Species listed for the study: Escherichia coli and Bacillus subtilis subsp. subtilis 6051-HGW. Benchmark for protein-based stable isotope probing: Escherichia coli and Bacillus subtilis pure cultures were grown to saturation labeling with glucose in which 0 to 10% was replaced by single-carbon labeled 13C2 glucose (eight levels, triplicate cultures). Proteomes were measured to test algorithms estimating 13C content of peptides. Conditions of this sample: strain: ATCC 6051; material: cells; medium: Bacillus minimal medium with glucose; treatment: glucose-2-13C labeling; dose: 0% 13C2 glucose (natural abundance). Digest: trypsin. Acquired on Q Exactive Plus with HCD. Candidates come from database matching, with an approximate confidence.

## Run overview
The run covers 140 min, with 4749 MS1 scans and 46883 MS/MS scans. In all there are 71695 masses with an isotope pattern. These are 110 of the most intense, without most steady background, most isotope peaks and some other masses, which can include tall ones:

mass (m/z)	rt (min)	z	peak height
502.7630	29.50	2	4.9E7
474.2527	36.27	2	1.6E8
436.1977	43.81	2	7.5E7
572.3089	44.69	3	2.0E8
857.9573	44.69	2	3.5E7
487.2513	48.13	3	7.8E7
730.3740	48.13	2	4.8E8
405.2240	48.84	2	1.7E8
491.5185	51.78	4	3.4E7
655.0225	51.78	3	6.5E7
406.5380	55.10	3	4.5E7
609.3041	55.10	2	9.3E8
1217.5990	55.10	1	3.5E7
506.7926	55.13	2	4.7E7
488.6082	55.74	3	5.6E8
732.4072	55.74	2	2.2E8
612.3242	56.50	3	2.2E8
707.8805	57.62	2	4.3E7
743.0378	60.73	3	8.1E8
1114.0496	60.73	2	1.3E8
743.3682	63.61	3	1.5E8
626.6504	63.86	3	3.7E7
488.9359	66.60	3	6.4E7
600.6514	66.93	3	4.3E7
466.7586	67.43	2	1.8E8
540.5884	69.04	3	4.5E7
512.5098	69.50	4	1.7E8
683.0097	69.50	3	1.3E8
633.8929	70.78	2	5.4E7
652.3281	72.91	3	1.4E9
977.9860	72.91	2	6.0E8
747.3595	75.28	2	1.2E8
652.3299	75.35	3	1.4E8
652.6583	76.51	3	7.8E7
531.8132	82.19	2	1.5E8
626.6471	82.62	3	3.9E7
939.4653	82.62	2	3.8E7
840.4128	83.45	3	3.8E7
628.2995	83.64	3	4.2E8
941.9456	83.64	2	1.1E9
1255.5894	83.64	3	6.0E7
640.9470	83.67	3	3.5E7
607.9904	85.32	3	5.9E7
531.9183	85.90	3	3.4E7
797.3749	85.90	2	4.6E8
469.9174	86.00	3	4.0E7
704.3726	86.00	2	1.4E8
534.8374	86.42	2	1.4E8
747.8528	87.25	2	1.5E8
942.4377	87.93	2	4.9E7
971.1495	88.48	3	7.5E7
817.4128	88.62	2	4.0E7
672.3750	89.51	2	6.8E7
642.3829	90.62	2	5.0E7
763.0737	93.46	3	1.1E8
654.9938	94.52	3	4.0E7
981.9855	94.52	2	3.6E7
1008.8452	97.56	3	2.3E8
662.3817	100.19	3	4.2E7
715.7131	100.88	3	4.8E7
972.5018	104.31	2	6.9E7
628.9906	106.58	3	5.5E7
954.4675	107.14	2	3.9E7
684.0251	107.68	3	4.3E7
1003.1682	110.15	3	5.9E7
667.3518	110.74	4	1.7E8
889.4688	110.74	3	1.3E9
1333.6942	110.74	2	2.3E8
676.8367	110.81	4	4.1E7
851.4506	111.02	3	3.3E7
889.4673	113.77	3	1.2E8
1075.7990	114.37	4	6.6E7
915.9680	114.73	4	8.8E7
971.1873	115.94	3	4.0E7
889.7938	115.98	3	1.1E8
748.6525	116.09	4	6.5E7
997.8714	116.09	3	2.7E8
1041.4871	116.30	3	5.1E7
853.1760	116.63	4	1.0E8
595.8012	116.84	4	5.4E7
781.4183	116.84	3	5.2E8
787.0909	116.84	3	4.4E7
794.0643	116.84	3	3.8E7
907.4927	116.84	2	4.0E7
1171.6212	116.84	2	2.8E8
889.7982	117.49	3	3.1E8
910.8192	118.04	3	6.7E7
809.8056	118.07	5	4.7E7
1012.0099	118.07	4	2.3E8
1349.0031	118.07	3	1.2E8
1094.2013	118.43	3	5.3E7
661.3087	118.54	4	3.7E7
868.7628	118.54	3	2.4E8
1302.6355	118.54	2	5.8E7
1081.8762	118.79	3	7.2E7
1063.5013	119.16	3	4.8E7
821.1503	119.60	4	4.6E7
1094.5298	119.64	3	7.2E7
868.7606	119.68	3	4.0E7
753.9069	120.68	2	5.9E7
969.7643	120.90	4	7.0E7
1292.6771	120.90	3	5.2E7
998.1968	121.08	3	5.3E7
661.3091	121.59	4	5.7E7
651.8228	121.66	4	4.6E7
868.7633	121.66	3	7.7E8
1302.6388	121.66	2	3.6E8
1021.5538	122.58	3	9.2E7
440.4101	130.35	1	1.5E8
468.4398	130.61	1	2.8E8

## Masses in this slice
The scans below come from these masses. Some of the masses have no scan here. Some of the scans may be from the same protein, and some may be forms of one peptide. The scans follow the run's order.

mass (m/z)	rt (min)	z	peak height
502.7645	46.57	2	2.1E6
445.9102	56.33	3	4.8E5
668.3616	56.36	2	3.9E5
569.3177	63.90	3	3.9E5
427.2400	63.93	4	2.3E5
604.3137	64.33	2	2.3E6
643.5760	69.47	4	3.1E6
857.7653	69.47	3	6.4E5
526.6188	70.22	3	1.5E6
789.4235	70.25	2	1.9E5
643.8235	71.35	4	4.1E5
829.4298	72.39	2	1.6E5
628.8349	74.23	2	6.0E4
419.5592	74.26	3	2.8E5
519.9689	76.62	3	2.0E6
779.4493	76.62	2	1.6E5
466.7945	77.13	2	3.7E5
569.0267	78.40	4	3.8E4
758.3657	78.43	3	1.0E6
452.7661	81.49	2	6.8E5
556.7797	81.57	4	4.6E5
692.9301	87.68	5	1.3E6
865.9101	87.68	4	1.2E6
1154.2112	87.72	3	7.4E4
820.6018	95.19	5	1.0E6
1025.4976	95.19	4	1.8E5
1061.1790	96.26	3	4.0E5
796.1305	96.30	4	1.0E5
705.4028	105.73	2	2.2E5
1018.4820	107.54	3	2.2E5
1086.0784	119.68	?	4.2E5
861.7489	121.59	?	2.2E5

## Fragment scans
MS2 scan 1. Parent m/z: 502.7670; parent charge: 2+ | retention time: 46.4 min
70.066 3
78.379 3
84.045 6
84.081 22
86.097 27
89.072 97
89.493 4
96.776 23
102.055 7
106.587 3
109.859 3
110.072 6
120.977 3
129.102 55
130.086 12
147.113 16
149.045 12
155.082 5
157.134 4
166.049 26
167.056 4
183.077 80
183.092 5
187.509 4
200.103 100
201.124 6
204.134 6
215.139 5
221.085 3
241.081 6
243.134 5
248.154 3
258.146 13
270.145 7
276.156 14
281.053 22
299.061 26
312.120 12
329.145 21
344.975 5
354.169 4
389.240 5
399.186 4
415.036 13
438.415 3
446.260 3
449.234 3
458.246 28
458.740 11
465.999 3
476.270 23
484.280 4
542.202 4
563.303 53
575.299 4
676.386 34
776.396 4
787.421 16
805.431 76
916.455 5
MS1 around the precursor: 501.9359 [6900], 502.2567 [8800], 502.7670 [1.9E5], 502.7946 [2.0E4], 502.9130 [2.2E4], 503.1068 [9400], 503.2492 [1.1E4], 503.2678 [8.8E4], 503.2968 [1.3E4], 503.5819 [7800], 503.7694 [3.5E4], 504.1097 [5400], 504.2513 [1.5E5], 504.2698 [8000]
Interpretation: AQELSSLEK - confident, 99%
From: Iron-uptake system-binding protein (feuA, P40409)
Marked peaks: 84.045 -> imm E-H2O, 84.081 -> imm K-NH3, 86.097 -> imm L/I, 102.055 -> imm E, 129.102 -> y1-H2O, 130.086 -> y1-NH3, 147.113 -> y1, 183.077 -> b2-NH3, 200.103 -> b2, 201.124 -> int(LS), 215.139 -> int(EL-CO), 243.134 -> int(EL), 258.146 -> y2-H2O, 276.156 -> y2, 312.120 -> b3-NH3, 329.145 -> b3, 389.240 -> y3, 458.246 -> y8-H2O(2+), 458.740 -> y8-NH3(2+), 476.270 -> y4, 563.303 -> y5, 676.386 -> y6, 787.421 -> y7-H2O, 805.431 -> y7, 916.455 -> y8-NH3

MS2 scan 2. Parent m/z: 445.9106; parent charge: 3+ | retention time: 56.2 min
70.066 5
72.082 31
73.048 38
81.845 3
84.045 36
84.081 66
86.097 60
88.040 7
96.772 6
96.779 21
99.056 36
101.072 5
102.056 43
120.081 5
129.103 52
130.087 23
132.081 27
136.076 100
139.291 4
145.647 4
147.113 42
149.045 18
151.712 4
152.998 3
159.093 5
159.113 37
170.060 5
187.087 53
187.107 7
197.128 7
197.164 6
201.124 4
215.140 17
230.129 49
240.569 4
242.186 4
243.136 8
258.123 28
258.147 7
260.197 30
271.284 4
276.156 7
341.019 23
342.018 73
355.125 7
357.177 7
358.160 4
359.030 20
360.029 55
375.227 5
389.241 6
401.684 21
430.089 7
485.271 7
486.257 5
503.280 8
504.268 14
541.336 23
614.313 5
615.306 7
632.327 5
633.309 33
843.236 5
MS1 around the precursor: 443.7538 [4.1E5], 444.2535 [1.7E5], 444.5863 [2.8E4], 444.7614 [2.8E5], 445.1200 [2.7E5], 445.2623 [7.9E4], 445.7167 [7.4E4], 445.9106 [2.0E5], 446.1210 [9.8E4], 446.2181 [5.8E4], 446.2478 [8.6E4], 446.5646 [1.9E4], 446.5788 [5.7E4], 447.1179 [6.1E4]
Interpretation: KIIADYEQDLK - confident, 99%
From: Iron-uptake system-binding protein (feuA, P40409)
Marked peaks: 84.045 -> imm E-H2O, 84.081 -> imm K-NH3, 86.097 -> imm L/I, 88.040 -> imm D, 101.072 -> imm Q, 102.056 -> imm E, 129.103 -> y1-H2O, 130.087 -> y1-NH3, 136.076 -> imm Y, 147.113 -> y1, 242.186 -> b2, 243.136 -> y4-H2O(2+), 260.197 -> y2, 357.177 -> int(QDL), 375.227 -> y3, 485.271 -> y4-H2O, 486.257 -> y4-NH3, 503.280 -> y4, 541.336 -> b5, 614.313 -> y5-H2O, 615.306 -> y5-NH3, 632.327 -> y5

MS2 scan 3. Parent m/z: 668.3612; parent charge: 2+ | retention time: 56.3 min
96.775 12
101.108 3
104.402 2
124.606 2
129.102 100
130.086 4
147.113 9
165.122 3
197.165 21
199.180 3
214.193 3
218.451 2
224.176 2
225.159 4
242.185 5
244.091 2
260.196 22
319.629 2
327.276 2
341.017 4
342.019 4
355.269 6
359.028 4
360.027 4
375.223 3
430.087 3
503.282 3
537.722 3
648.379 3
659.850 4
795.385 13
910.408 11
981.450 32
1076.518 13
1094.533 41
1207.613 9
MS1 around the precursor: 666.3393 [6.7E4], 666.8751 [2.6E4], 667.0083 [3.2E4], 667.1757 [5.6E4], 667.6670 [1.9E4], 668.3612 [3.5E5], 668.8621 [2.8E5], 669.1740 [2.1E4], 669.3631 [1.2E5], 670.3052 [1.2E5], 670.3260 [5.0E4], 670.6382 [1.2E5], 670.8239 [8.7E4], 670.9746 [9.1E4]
The same neutral mass as scan 2, in a different charge state and at about the same time. Recurring here: scan 2's b2, y1, y2, y3 and y4.
Interpretation: KIIADYEQDLK - confident, 99%
From: Iron-uptake system-binding protein (feuA, P40409)
Marked peaks: 101.108 -> a1, 129.102 -> y1-H2O, 130.086 -> y1-NH3, 147.113 -> y1, 214.193 -> a2, 224.176 -> b2-H2O, 225.159 -> b2-NH3, 242.185 -> b2, 244.091 -> int(QD), 260.196 -> y2, 327.276 -> a3, 355.269 -> b3, 375.223 -> y3, 503.282 -> y4, 659.850 -> p-NH3(2+), 795.385 -> y6, 910.408 -> y7, 981.450 -> y8, 1076.518 -> b9, 1094.533 -> y9, 1207.613 -> y10

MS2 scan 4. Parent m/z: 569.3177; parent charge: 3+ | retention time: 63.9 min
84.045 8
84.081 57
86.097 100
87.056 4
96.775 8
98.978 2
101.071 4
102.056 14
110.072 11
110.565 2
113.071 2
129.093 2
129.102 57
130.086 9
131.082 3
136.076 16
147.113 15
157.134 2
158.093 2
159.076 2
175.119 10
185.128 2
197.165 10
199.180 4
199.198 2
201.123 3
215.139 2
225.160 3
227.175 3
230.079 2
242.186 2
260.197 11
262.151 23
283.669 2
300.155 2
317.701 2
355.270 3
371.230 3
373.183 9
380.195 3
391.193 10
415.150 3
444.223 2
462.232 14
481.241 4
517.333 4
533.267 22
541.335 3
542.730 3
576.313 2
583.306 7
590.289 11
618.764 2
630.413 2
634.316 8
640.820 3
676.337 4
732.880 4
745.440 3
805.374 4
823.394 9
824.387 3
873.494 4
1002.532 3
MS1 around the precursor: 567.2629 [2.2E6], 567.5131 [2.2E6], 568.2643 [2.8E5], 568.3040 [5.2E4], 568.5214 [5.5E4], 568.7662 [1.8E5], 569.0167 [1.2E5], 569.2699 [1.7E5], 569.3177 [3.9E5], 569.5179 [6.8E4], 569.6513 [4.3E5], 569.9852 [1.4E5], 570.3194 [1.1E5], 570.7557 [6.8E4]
Relative to scan 2, this peptide measures about 370.22 Da heavier. Shared peaks include that scan's b2, b5, y1 and y2. Shifted by that mass: scan 2's y3 to 745.440 (y6 here), y4 to 873.494 (y7 here), y5 to 1002.532 (y8 here).
Interpretation: KIIADYEQDLKEIK - confident, 99%
From: Iron-uptake system-binding protein (feuA, P40409)
Marked peaks: 84.045 -> imm E-H2O, 84.081 -> imm K-NH3, 86.097 -> imm L/I, 101.071 -> imm Q, 102.056 -> imm E, 129.102 -> y1-H2O, 130.086 -> y1-NH3, 136.076 -> imm Y, 147.113 -> y1, 225.160 -> b2-NH3, 242.186 -> b2, 260.197 -> y2, 300.155 -> int(IAD), 355.270 -> b3, 371.230 -> y3-H2O, 517.333 -> y4, 541.335 -> b5, 583.306 -> y9(2+), 630.413 -> y5, 640.820 -> y10(2+), 676.337 -> y11(2+), 732.880 -> y12(2+), 745.440 -> y6, 873.494 -> y7, 1002.532 -> y8

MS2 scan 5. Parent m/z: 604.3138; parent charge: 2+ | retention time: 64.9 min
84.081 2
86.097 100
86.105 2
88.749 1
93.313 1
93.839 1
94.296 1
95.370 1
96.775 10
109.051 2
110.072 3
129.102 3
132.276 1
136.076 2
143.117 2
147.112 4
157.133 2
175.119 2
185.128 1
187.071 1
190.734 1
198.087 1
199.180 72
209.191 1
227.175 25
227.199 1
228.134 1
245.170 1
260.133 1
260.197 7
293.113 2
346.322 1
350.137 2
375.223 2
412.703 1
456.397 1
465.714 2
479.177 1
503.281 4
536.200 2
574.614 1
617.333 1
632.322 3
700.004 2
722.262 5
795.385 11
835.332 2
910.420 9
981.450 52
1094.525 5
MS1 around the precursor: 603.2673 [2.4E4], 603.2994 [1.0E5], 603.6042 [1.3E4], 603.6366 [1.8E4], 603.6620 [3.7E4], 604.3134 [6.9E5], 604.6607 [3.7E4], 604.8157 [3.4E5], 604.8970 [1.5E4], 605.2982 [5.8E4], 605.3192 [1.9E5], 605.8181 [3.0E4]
Compared with scan 3, this peptide measures about 128.09 Da lighter. The peaks in common include that scan's y1, y2, y3, y4, y6, y7, y8 and y9. Shifted by that mass: that scan's b3 to 227.175 (b2 here).
Interpretation: IIADYEQDLK - confident, 99%
From: Iron-uptake system-binding protein (feuA, P40409)
Marked peaks: 84.081 -> imm K-NH3, 86.097 -> imm L/I, 129.102 -> y1-H2O, 136.076 -> imm Y, 147.112 -> y1, 157.133 -> int(IA-CO), 185.128 -> int(IA), 187.071 -> int(AD), 199.180 -> a2, 227.175 -> b2, 260.197 -> y2, 293.113 -> int(YE), 350.137 -> int(ADY), 375.223 -> y3, 479.177 -> int(ADYE), 503.281 -> y4, 536.200 -> int(DYEQ), 632.322 -> y5, 795.385 -> y6, 910.420 -> y7, 981.450 -> y8, 1094.525 -> y9

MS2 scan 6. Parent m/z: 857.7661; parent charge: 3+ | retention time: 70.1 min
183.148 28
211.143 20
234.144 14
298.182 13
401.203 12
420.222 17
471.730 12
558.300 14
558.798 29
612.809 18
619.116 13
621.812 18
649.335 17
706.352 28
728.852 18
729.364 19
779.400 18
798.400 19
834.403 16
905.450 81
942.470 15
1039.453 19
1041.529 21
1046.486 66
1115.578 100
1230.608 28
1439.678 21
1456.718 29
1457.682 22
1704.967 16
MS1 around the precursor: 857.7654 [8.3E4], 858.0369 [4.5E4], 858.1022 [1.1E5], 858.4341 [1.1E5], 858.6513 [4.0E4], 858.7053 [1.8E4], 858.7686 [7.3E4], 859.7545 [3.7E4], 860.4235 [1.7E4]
Interpretation: AVKEDHVYVNSVDPLAQGGTAWSK - confident, 99%
From: Iron-uptake system-binding protein (feuA, P40409)
Marked peaks: 183.148 -> int(PL-CO), 211.143 -> int(PL), 234.144 -> y2, 420.222 -> y3, 471.730 -> b8(2+), 558.300 -> y11(2+), 612.809 -> b11-H2O(2+), 621.812 -> b11(2+), 649.335 -> y6, 706.352 -> y7, 728.852 -> b13(2+), 779.400 -> b7, 834.403 -> y8, 905.450 -> y9, 942.470 -> b8, 1041.529 -> b9, 1115.578 -> y11, 1230.608 -> y12, 1439.678 -> b13-NH3, 1456.718 -> b13

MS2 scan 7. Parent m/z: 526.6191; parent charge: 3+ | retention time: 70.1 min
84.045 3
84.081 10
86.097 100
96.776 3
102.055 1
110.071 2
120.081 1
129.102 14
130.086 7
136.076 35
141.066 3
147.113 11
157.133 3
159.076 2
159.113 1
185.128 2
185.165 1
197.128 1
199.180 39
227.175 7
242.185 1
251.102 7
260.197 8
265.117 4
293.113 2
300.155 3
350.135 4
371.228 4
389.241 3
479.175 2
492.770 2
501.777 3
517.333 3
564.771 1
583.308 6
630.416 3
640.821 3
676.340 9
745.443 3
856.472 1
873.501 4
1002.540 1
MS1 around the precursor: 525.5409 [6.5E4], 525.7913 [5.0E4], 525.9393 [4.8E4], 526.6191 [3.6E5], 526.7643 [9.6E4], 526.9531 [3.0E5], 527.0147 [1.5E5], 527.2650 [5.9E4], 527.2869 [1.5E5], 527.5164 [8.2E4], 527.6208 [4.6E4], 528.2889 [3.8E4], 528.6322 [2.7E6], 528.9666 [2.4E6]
Compared with scan 4, this peptide measures about 128.10 Da lighter. Recurring here: scan 4's y4, y5, y6, y7, y8, y9(2+), y10(2+) and y11(2+). Shifted by that mass: that scan's b3 to 227.175 (b2 here).
Interpretation: IIADYEQDLKEIK - confident, 99%
From: Iron-uptake system-binding protein (feuA, P40409)
Marked peaks: 84.045 -> imm E-H2O, 84.081 -> imm K-NH3, 86.097 -> imm L/I, 102.055 -> imm E, 129.102 -> y1-H2O, 130.086 -> y1-NH3, 136.076 -> imm Y, 147.113 -> y1, 157.133 -> int(IA-CO), 185.128 -> int(IA), 199.180 -> a2, 227.175 -> b2, 242.185 -> y2-H2O, 260.197 -> y2, 265.117 -> int(YE-CO), 293.113 -> int(YE), 300.155 -> int(IAD), 350.135 -> int(ADY), 371.228 -> y3-H2O, 389.241 -> y3, 479.175 -> int(ADYE), 492.770 -> y8-H2O(2+), 501.777 -> y8(2+), 517.333 -> y4, 583.308 -> y9(2+), 630.416 -> y5, 640.821 -> y10(2+), 676.340 -> y11(2+), 745.443 -> y6, 856.472 -> y7-NH3, 873.501 -> y7, 1002.540 -> y8

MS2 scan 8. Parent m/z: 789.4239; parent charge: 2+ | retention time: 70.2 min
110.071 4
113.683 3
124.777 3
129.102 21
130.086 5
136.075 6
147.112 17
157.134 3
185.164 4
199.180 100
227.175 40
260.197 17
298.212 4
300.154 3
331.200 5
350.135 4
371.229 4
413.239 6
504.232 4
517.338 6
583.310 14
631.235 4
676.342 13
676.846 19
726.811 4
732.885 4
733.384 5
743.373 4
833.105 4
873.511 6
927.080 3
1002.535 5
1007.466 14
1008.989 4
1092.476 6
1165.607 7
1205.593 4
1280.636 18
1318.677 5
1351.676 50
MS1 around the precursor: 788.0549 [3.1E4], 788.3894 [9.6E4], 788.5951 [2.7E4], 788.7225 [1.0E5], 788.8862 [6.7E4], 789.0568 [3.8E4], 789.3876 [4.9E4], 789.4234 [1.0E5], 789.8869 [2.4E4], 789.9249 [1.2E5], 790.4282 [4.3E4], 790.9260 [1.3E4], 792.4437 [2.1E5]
The same neutral mass as scan 7, in a different charge state and at about the same time. Shared peaks include scan 7's b2, y1, y2, y4, y7, y8, y9(2+) and y11(2+).
Interpretation: IIADYEQDLKEIK - confident, 99%
From: Iron-uptake system-binding protein (feuA, P40409)
Marked peaks: 129.102 -> y1-H2O, 130.086 -> y1-NH3, 136.075 -> imm Y, 147.112 -> y1, 199.180 -> a2, 227.175 -> b2, 260.197 -> y2, 298.212 -> b3, 300.154 -> int(IAD), 350.135 -> int(ADY), 371.229 -> y3-H2O, 413.239 -> b4, 517.338 -> y4, 583.310 -> y9(2+), 676.342 -> y11(2+), 676.846 -> y11(2+) 13C, 732.885 -> y12(2+), 733.384 -> y12(2+) 13C, 873.511 -> y7, 1002.535 -> y8, 1165.607 -> y9, 1280.636 -> y10, 1351.676 -> y11

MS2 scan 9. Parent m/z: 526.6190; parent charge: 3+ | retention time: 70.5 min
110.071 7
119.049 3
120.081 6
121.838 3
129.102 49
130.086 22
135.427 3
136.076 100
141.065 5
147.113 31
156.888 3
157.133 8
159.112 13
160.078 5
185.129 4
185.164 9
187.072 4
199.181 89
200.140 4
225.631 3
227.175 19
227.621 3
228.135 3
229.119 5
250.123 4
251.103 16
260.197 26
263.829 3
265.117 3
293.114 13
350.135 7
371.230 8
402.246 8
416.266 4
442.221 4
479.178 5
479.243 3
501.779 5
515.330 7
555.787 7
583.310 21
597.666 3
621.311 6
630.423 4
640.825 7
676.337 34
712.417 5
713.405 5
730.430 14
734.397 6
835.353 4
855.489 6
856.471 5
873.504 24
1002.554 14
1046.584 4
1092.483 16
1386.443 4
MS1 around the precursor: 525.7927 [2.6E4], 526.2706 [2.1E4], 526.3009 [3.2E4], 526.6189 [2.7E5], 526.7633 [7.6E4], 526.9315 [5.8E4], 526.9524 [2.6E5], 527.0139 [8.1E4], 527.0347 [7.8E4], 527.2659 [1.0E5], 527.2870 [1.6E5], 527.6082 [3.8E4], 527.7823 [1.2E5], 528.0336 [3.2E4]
Same precursor as scan 7 and at about the same time. The peaks in common include scan 7's y2, y5, y7, y8, y8(2+), y9(2+), y10(2+) and y11(2+).
Interpretation: IIADYEQDLKEIK - confident, 99%
From: Iron-uptake system-binding protein (feuA, P40409)
Marked peaks: 129.102 -> y1-H2O, 130.086 -> y1-NH3, 136.076 -> imm Y, 147.113 -> y1, 157.133 -> int(IA-CO), 185.129 -> int(IA), 187.072 -> int(AD), 199.181 -> a2, 227.175 -> b2, 229.119 -> int(DL), 260.197 -> y2, 265.117 -> int(YE-CO), 293.114 -> int(YE), 350.135 -> int(ADY), 371.230 -> y3-H2O, 479.178 -> int(ADYE), 501.779 -> y8(2+), 583.310 -> y9(2+), 630.423 -> y5, 640.825 -> y10(2+), 676.337 -> y11(2+), 855.489 -> y7-H2O, 856.471 -> y7-NH3, 873.504 -> y7, 1002.554 -> y8

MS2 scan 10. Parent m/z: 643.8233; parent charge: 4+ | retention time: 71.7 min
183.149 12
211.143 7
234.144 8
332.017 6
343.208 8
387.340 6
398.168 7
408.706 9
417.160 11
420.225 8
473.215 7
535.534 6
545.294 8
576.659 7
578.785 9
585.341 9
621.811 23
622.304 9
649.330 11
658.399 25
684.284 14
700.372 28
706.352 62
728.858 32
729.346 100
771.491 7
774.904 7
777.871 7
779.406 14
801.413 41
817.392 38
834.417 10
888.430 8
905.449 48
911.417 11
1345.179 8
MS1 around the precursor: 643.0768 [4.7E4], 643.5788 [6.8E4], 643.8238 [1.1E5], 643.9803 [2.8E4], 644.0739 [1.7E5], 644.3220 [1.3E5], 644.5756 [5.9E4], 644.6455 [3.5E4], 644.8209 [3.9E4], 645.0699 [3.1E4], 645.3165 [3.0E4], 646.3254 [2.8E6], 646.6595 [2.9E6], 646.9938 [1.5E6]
Relative to scan 6, this peptide measures about 0.99 Da heavier. Recurring here: scan 6's b7, y2, y3, y6, y7, y8 and y9. Shifted by that mass, divided by the ion's charge: that scan's b11(2+) to 622.304, b13(2+) to 729.346.
Interpretation: AVKEDHVYVN(+0.98)SVDPLAQGGTAWSK - leaning, 75%; or AVKEDHVYVNSVDPLAQGGTAWSK via the M+1 peak - doubtful, 5%
From: Iron-uptake system-binding protein (feuA, P40409), if the peptide is right
Marked peaks (first sequence): 183.149 -> int(PL-CO), 211.143 -> int(PL), 234.144 -> y2, 408.706 -> y8-H2O(2+), 417.160 -> int(N(+0.98)SVD), 420.225 -> y3, 578.785 -> b10(2+), 622.304 -> b11(2+), 649.330 -> y6, 706.352 -> y7, 729.346 -> b13(2+), 777.871 -> b14(2+), 779.406 -> b7, 817.392 -> y8-NH3, 834.417 -> y8, 888.430 -> y9-NH3, 905.449 -> y9

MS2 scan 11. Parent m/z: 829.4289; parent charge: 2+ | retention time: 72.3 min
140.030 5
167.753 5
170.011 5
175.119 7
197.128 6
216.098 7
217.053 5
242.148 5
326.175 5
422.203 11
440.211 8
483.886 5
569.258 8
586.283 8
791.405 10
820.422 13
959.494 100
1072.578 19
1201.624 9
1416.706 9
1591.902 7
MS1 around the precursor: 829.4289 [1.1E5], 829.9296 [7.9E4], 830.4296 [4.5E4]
Interpretation: QLNTEIPAPVQYER - fairly confident, 90%
From: NADPH dehydrogenase (namA, P54550)
Marked peaks: 175.119 -> y1, 197.128 -> int(PV), 216.098 -> int(NT), 242.148 -> b2, 440.211 -> b4-NH3, 569.258 -> b5-NH3, 586.283 -> b5, 791.405 -> y6, 820.422 -> p-H2O(2+), 959.494 -> y8, 1072.578 -> y9, 1201.624 -> y10, 1416.706 -> y12

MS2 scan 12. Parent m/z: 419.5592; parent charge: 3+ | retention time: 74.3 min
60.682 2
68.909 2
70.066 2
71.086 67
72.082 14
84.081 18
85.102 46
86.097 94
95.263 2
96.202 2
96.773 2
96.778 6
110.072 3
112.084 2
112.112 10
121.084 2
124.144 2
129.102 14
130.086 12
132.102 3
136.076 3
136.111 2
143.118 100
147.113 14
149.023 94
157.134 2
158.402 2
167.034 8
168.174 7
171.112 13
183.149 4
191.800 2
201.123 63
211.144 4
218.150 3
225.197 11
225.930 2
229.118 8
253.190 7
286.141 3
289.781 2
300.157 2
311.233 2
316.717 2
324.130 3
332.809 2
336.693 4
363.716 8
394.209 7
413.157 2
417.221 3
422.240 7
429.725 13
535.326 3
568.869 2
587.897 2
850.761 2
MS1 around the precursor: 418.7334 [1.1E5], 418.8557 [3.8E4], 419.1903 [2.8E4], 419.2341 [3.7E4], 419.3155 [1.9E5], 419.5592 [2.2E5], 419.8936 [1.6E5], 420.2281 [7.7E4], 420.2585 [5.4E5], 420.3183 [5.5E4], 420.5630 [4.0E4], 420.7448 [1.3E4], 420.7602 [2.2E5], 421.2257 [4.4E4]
Interpretation: GLDIADHIGFAK - confident, 99%
From: NADPH dehydrogenase (namA, P54550)
Marked peaks: 84.081 -> imm K-NH3, 86.097 -> imm L/I, 110.072 -> imm H, 129.102 -> y1-H2O, 130.086 -> y1-NH3, 143.118 -> a2, 147.113 -> y1, 171.112 -> b2, 201.123 -> y2-NH3, 218.150 -> y2, 229.118 -> int(LD), 286.141 -> b3, 300.157 -> int(DIA), 324.130 -> int(ADH), 336.693 -> y6(2+), 394.209 -> y7(2+), 422.240 -> y4, 429.725 -> y8(2+), 535.326 -> y5

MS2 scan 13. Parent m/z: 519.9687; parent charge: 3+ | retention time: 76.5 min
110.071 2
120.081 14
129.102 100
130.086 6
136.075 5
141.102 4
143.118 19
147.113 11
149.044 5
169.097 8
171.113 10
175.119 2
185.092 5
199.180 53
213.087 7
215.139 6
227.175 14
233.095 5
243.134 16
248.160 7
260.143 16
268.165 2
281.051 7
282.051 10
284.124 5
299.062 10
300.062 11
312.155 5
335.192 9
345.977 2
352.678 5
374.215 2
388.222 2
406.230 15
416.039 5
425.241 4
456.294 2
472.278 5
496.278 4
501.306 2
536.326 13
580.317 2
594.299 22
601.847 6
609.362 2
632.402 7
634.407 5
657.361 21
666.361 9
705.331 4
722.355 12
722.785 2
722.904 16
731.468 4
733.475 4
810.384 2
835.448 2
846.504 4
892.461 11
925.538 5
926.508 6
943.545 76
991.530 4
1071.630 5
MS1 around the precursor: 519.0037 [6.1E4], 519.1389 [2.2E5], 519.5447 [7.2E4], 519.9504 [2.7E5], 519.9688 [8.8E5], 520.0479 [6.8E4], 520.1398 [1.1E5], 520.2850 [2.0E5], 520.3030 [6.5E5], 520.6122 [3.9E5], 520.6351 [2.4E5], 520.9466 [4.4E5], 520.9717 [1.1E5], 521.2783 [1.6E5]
Interpretation: ILEMKPDVILASTK - confident, 99%
From: Iron-uptake system-binding protein (feuA, P40409)
Marked peaks: 129.102 -> y1-H2O, 130.086 -> y1-NH3, 147.113 -> y1, 185.092 -> int(PD-CO), 199.180 -> a2, 213.087 -> int(PD), 215.139 -> int(LE-CO), 227.175 -> b2, 243.134 -> int(LE), 248.160 -> y2, 260.143 -> int(MK), 312.155 -> int(PDV), 335.192 -> y3, 388.222 -> y4-H2O, 406.230 -> y4, 425.241 -> int(PDVI), 472.278 -> y9(2+), 501.306 -> y5-H2O, 536.326 -> y10(2+), 601.847 -> y11(2+), 609.362 -> int(PDVILA), 632.402 -> y6, 657.361 -> y12-H2O(2+), 666.361 -> y12(2+), 722.904 -> y13(2+), 731.468 -> y7, 846.504 -> y8, 925.538 -> y9-H2O, 926.508 -> b8, 943.545 -> y9, 1071.630 -> y10
Further peaks fit a co-eluting peptide: AVIDPAVGLQGYQAR, 3+, precursor 519.95. Ions: 171.113 -> b2, 175.119 -> y1, 374.215 -> y3, 496.278 -> b5, 594.299 -> y5, 722.355 -> y6, 835.448 -> y7, 892.461 -> y8, 991.530 -> y9

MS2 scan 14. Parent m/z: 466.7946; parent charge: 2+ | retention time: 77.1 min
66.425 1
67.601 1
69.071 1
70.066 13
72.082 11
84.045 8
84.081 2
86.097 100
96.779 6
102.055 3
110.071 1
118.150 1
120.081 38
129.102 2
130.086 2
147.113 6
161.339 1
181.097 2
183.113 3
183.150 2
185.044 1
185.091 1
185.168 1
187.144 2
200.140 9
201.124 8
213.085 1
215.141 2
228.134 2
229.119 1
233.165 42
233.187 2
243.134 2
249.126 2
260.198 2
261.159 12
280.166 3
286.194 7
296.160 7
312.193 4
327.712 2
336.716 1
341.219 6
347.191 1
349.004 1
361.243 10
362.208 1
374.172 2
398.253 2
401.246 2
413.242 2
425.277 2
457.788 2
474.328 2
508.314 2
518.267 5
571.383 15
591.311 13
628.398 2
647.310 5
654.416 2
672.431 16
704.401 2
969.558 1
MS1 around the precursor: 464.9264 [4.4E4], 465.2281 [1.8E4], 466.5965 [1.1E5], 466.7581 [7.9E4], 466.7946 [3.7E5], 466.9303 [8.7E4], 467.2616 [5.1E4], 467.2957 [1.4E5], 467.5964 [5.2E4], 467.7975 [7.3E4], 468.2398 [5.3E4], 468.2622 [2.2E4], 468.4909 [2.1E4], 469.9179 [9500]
Interpretation: LFTPITIK - confident, 99%
From: NADPH dehydrogenase (namA, P54550)
Marked peaks: 70.066 -> imm P, 84.081 -> imm K-NH3, 86.097 -> imm L/I, 120.081 -> imm F, 129.102 -> y1-H2O, 130.086 -> y1-NH3, 147.113 -> y1, 187.144 -> int(IT-CO), 215.141 -> int(IT), 233.165 -> a2, 249.126 -> int(FT), 260.198 -> y2, 261.159 -> b2, 286.194 -> y5(2+), 312.193 -> int(TPI), 327.712 -> y6-H2O(2+), 336.716 -> y6(2+), 361.243 -> y3, 362.208 -> b3, 401.246 -> y7-H2O(2+), 413.242 -> int(TPIT), 425.277 -> int(PITI), 457.788 -> p-H2O(2+), 474.328 -> y4, 571.383 -> y5, 654.416 -> y6-H2O, 672.431 -> y6

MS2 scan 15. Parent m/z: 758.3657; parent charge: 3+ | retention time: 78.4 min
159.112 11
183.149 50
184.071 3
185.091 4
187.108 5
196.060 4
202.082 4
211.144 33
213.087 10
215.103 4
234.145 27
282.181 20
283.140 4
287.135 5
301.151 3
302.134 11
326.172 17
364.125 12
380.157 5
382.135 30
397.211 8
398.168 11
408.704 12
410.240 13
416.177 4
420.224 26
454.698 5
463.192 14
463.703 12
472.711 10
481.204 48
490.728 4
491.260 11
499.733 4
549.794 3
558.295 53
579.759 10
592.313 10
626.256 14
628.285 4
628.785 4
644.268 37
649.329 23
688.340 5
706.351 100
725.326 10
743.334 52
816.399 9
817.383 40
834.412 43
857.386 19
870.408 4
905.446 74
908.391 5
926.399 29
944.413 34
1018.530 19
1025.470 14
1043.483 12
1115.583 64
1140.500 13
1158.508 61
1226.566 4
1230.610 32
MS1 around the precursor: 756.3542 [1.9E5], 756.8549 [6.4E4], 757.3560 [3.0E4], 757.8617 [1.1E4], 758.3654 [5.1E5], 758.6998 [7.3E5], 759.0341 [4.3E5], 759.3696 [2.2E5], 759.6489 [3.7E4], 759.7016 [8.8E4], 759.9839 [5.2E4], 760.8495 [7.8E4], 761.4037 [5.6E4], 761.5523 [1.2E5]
Relative to scan 6, the neutral mass is about 298.20 Da lighter. The peaks in common include that scan's y3, y6, y7, y8, y9, y11, y11(2+) and y12. Shifted by that mass, divided by the ion's charge: that scan's b7 to 481.204 (b4 here), b8 to 644.268 (b5 here), b9 to 743.334 (b6 here), b11(2+) to 472.711 (b8(2+) here), b13 to 1158.508 (b10 here).
Interpretation: EDHVYVNSVDPLAQGGTAWSK - confident, 99%
From: Iron-uptake system-binding protein (feuA, P40409)
Marked peaks: 159.112 -> int(SV-CO), 183.149 -> int(PL-CO), 184.071 -> int(NS-H2O), 185.091 -> int(DP-CO), 187.108 -> int(SV), 202.082 -> int(NS), 211.144 -> int(PL), 213.087 -> int(DP), 215.103 -> int(VD), 234.145 -> y2, 282.181 -> int(PLA), 283.140 -> int(VNS-H2O), 287.135 -> int(GGTA), 301.151 -> int(VNS), 302.134 -> int(SVD), 326.172 -> int(DPL), 364.125 -> b3-H2O, 382.135 -> b3, 397.211 -> int(DPLA), 408.704 -> y8-H2O(2+), 410.240 -> int(PLAQ), 416.177 -> int(NSVD), 420.224 -> y3, 463.192 -> b4-H2O, 463.703 -> b8-H2O(2+), 472.711 -> b8(2+), 481.204 -> b4, 491.260 -> y4, 558.295 -> y11(2+), 579.759 -> b10(2+), 592.313 -> y5, 626.256 -> b5-H2O, 628.285 -> b11(2+), 628.785 -> b11(2+) 13C, 644.268 -> b5, 649.329 -> y6, 688.340 -> y7-H2O, 706.351 -> y7, 725.326 -> b6-H2O, 743.334 -> b6, 816.399 -> y8-H2O, 817.383 -> y8-NH3, 834.412 -> y8, 857.386 -> b7, 905.446 -> y9, 926.399 -> b8-H2O, 944.413 -> b8, 1018.530 -> y10, 1025.470 -> b9-H2O, 1043.483 -> b9, 1115.583 -> y11, 1140.500 -> b10-H2O, 1158.508 -> b10, 1230.610 -> y12

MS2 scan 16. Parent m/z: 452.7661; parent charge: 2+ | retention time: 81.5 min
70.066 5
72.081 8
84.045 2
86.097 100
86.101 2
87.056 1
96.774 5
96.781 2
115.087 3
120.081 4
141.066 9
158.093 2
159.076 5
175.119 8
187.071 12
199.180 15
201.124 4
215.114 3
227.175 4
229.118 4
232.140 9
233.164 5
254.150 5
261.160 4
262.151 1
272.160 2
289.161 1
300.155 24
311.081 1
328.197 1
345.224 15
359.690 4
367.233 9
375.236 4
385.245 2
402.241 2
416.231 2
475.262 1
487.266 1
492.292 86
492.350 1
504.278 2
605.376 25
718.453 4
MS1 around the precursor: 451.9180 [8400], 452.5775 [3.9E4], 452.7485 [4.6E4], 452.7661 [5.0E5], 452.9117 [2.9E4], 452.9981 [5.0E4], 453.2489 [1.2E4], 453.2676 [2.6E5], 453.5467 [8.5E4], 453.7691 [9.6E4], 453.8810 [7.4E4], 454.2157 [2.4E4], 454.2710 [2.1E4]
Interpretation: ADLIFIGR - confident, 99%
From: NADPH dehydrogenase (namA, P54550)
Marked peaks: 86.097 -> imm L/I, 120.081 -> imm F, 158.093 -> y1-NH3, 159.076 -> a2, 175.119 -> y1, 187.071 -> b2, 199.180 -> int(LI-CO), 201.124 -> int(DL-CO), 215.114 -> y2-NH3, 227.175 -> int(LI), 229.118 -> int(DL), 232.140 -> y2, 233.164 -> int(IF-CO), 261.160 -> int(IF), 272.160 -> a3, 300.155 -> b3, 328.197 -> y3-NH3, 345.224 -> y3, 475.262 -> y4-NH3, 492.292 -> y4, 605.376 -> y5, 718.453 -> y6

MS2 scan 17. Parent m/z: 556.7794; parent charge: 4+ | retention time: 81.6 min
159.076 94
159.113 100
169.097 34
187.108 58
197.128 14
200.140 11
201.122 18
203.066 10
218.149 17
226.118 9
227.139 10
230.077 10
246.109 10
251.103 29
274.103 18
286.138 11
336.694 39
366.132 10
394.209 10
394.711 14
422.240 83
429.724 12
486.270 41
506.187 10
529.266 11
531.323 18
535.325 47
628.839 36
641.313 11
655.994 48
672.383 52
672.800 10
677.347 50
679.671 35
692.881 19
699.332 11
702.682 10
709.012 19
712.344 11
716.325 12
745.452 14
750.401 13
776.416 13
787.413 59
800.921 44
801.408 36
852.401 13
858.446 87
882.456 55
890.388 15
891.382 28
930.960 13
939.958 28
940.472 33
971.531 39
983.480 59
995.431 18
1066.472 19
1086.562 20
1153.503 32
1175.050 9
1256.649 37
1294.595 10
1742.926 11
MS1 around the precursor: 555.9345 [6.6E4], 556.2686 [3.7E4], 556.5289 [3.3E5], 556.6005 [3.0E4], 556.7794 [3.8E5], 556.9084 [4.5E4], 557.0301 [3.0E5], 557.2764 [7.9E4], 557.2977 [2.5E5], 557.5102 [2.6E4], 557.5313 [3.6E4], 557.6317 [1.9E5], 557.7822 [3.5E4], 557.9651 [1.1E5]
Interpretation: VSASDYTDKGLDIADHIGFAK via the M+1 peak - confident, 99%
From: NADPH dehydrogenase (namA, P54550)
Marked peaks: 159.076 -> int(SA), 159.113 -> a2, 169.097 -> b2-H2O, 187.108 -> b2, 200.140 -> y2-H2O, 201.122 -> y2-NH3, 203.066 -> int(SD), 218.149 -> y2, 246.109 -> int(SAS), 274.103 -> int(ASD), 286.138 -> int(GLD), 336.694 -> y6(2+), 366.132 -> int(SDY), 394.209 -> y7(2+), 394.711 -> y7(2+) 13C, 422.240 -> y4, 429.724 -> y8(2+), 486.270 -> y9(2+), 535.325 -> y5, 628.839 -> y12(2+), 655.994 -> y18(3+), 672.383 -> y6, 679.671 -> y19(3+), 692.881 -> y13(2+), 750.401 -> y14(2+), 787.413 -> y7, 800.921 -> y15(2+), 858.446 -> y8, 882.456 -> y16(2+), 930.960 -> y17-H2O(2+), 939.958 -> y17(2+), 971.531 -> y9, 983.480 -> y18(2+), 1086.562 -> y10, 1256.649 -> y12

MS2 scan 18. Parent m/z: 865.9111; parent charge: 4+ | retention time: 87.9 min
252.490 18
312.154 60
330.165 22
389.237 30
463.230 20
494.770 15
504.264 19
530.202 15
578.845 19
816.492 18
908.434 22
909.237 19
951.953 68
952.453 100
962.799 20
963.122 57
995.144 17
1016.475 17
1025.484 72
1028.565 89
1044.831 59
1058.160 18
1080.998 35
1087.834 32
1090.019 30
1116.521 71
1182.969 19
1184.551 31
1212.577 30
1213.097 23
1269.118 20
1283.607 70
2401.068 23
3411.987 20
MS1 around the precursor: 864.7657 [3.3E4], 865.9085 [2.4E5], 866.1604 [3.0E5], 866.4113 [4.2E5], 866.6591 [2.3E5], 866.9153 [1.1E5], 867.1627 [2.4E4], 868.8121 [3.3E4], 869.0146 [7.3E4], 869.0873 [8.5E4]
Interpretation: LSEMNPDHIFVQFSDDENADKPDALKDLEK - fairly confident, 90%
From: Iron-uptake system-binding protein (feuA, P40409)
Marked peaks: 312.154 -> b3-H2O, 330.165 -> b3, 389.237 -> y3, 463.230 -> int(PDHI), 504.264 -> y4, 816.492 -> y7, 908.434 -> y16(2+), 951.953 -> y17(2+), 952.453 -> y17(2+) 13C, 962.799 -> y25(3+), 1016.475 -> y18-H2O(2+), 1025.484 -> y18(2+), 1028.565 -> y9, 1080.998 -> y19-NH3(2+), 1116.521 -> y29(3+), 1184.551 -> b10, 1212.577 -> y21(2+), 1269.118 -> y22(2+), 1283.607 -> b11

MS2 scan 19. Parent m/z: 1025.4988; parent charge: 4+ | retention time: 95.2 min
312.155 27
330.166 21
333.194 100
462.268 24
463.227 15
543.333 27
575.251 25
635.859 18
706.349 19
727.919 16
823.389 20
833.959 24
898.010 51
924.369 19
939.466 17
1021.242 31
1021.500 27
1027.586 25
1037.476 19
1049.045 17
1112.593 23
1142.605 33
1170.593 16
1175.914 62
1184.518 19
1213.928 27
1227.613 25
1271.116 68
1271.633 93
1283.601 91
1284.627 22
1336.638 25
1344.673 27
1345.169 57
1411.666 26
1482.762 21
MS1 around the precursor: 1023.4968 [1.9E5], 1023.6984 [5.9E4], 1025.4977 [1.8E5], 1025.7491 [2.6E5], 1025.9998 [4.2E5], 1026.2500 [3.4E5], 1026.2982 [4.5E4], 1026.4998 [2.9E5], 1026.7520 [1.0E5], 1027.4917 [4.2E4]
Against scan 18, the neutral mass is about 638.35 Da heavier. The peaks in common include scan 18's b3 and b11. Shifted by that mass, divided by the ion's charge: that scan's y3 to 1027.586 (y8 here), y4 to 1142.605 (y9 here), y16(2+) to 1227.613 (y21(2+) here), y17(2+) to 1271.116 (y22(2+) here), y18(2+) to 1344.673 (y23(2+) here).
Interpretation: LSEMNPDHIFVQFSDDENADKPDALKDLEKNPIWK - confident, 99%
From: Iron-uptake system-binding protein (feuA, P40409)
Marked peaks: 312.155 -> b3-H2O, 330.166 -> b3, 333.194 -> y2, 463.227 -> int(PDHI), 543.333 -> y4, 575.251 -> b5, 635.859 -> y10(2+), 706.349 -> b12(2+), 727.919 -> y12(2+), 823.389 -> b14(2+), 833.959 -> y14(2+), 898.010 -> y15(2+), 939.466 -> y24(3+), 1021.242 -> p-NH3(4+), 1021.500 -> y26(3+), 1027.586 -> y8, 1037.476 -> b9, 1112.593 -> y19(2+), 1142.605 -> y9, 1184.518 -> b10, 1227.613 -> y21(2+), 1271.116 -> y22(2+), 1283.601 -> b11, 1344.673 -> y23(2+), 1345.169 -> y23(2+) 13C, 1411.666 -> b12

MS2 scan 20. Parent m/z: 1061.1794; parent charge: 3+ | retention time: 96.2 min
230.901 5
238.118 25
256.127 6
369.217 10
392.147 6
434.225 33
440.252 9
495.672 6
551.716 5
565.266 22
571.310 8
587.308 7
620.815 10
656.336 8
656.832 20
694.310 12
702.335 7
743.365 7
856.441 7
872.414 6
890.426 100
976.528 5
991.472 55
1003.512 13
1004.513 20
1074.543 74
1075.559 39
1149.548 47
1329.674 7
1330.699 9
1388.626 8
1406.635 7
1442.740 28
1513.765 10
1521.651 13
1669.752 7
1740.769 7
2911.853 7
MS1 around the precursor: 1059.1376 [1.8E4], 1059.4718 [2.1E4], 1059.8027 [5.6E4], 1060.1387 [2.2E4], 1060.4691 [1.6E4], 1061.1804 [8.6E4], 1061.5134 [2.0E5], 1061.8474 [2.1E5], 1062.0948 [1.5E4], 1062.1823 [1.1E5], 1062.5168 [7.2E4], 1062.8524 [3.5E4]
Interpretation: KAELEGDIFAPSAIAFDEQSATPVEMSAEK - confident, 99%
From: NADPH dehydrogenase (namA, P54550)
Marked peaks: 238.118 -> int(APS-H2O), 256.127 -> int(APS), 369.217 -> int(PSAI), 392.147 -> int(FDE), 434.225 -> y4, 440.252 -> int(PSAIA), 565.266 -> y5, 571.310 -> b5, 620.815 -> b12-H2O(2+), 656.336 -> b13-H2O(2+), 656.832 -> b13-NH3(2+), 694.310 -> y6, 743.365 -> b7, 856.441 -> b8, 872.414 -> y8-H2O, 890.426 -> y8, 991.472 -> y9, 1003.512 -> b9, 1074.543 -> b10, 1149.548 -> y11, 1329.674 -> b13, 1388.626 -> y13-H2O, 1406.635 -> y13, 1442.740 -> b14, 1513.765 -> b15, 1521.651 -> y14

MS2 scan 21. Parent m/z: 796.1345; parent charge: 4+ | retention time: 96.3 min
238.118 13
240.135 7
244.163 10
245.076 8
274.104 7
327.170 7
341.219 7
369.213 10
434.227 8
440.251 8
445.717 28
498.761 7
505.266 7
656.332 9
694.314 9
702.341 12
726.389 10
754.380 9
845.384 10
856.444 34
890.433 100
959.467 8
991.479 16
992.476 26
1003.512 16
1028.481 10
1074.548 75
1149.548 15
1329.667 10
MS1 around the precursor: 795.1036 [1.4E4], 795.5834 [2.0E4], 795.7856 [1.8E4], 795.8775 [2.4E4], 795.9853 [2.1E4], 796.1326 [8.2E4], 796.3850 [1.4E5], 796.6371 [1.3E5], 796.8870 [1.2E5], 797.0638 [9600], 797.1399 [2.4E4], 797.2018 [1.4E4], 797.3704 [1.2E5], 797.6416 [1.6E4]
The same neutral mass as scan 20, at another charge and at about the same time. Recurring here: that scan's b9, b10, b13, y4, y6, y8, y9 and y11.
Interpretation: KAELEGDIFAPSAIAFDEQSATPVEMSAEK - fairly confident, 90%
From: NADPH dehydrogenase (namA, P54550)
Marked peaks: 245.076 -> int(DE), 327.170 -> int(APSA), 369.213 -> int(PSAI), 434.227 -> y4, 440.251 -> int(PSAIA), 445.717 -> y8(2+), 656.332 -> b13-H2O(2+), 694.314 -> y6, 856.444 -> b8, 890.433 -> y8, 991.479 -> y9, 1003.512 -> b9, 1074.548 -> b10, 1149.548 -> y11, 1329.667 -> b13

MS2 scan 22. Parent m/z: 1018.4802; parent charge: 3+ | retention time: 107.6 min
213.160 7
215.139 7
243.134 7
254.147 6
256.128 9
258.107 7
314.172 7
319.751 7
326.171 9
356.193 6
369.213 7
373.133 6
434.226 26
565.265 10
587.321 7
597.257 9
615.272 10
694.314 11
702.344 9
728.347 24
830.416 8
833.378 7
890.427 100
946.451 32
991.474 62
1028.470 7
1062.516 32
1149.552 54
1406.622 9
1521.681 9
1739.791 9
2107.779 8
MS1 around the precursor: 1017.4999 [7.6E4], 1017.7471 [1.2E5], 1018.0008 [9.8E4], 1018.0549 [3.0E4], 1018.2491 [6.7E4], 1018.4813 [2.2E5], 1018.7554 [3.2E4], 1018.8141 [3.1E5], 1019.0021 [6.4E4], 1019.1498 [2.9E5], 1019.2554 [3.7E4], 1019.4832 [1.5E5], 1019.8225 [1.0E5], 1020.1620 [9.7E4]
Compared with scan 21, the neutral mass is about 128.09 Da lighter. Recurring here: that scan's y4, y6, y8, y9 and y11. Moved by the same mass: that scan's b8 to 728.347 (b7 here), b10 to 946.451 (b9 here).
Interpretation: AELEGDIFAPSAIAFDEQSATPVEMSAEK - confident, 99%
From: NADPH dehydrogenase (namA, P54550)
Marked peaks: 215.139 -> int(EL-CO), 243.134 -> int(EL), 256.128 -> int(APS), 258.107 -> int(EQ), 314.172 -> b3, 326.171 -> int(PVE), 369.213 -> int(PSAI), 434.226 -> y4, 565.265 -> y5, 587.321 -> int(PSAIAF), 597.257 -> b6-H2O, 615.272 -> b6, 694.314 -> y6, 728.347 -> b7, 890.427 -> y8, 946.451 -> b9, 991.474 -> y9, 1062.516 -> y10, 1149.552 -> y11, 1406.622 -> y13, 1521.681 -> y14, 1739.791 -> y16

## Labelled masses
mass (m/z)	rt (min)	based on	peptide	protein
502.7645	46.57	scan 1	AQELSSLEK	feuA
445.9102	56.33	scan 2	KIIADYEQDLK	feuA
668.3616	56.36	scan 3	KIIADYEQDLK	feuA
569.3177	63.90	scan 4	KIIADYEQDLKEIK	feuA
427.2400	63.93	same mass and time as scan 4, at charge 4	KIIADYEQDLKEIK	feuA
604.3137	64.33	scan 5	IIADYEQDLK	feuA
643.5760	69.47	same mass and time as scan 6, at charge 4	AVKEDHVYVNSVDPLAQGGTAWSK	feuA
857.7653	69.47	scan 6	AVKEDHVYVNSVDPLAQGGTAWSK	feuA
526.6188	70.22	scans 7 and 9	IIADYEQDLKEIK	feuA
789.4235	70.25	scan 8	IIADYEQDLKEIK	feuA
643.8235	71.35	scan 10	AVKEDHVYVN(+0.98)SVDPLAQGGTAWSK (uncertain)	feuA, if the peptide is right
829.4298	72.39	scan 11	QLNTEIPAPVQYER	namA
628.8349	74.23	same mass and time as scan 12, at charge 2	GLDIADHIGFAK	namA
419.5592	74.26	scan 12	GLDIADHIGFAK	namA
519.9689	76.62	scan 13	ILEMKPDVILASTK	feuA
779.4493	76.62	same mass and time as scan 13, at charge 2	ILEMKPDVILASTK	feuA
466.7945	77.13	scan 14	LFTPITIK	namA
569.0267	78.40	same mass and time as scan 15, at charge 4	EDHVYVNSVDPLAQGGTAWSK	feuA
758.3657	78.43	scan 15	EDHVYVNSVDPLAQGGTAWSK	feuA
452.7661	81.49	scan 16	ADLIFIGR	namA
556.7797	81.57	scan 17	VSASDYTDKGLDIADHIGFAK via the M+1 peak	namA
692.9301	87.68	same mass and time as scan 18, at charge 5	LSEMNPDHIFVQFSDDENADKPDALKDLEK	feuA
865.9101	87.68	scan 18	LSEMNPDHIFVQFSDDENADKPDALKDLEK	feuA
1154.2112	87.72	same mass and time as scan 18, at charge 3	LSEMNPDHIFVQFSDDENADKPDALKDLEK	feuA
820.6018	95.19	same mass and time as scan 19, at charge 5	LSEMNPDHIFVQFSDDENADKPDALKDLEKNPIWK	feuA
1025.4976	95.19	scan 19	LSEMNPDHIFVQFSDDENADKPDALKDLEKNPIWK	feuA
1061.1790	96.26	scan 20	KAELEGDIFAPSAIAFDEQSATPVEMSAEK	namA
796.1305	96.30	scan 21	KAELEGDIFAPSAIAFDEQSATPVEMSAEK	namA
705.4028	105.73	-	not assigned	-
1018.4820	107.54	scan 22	AELEGDIFAPSAIAFDEQSATPVEMSAEK	namA
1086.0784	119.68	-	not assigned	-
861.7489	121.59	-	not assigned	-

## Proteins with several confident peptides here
- Scans 1, 2, 3, 4, 5, 6, 7, 8, 9, 13, 15, 18 and 19: 10 peptides of Iron-uptake system-binding protein (feuA, P40409). These scans cover residues 111-124, 168-181, 233-276 and 280-303 of its 317 residues. Scan 10 may belong here too.
- Scans 11, 12, 14, 16, 17, 20, 21 and 22: 7 peptides of NADPH dehydrogenase (namA, P54550). These scans cover residues 5-12, 109-138, 216-236, 301-308 and 323-336 of its 338 residues.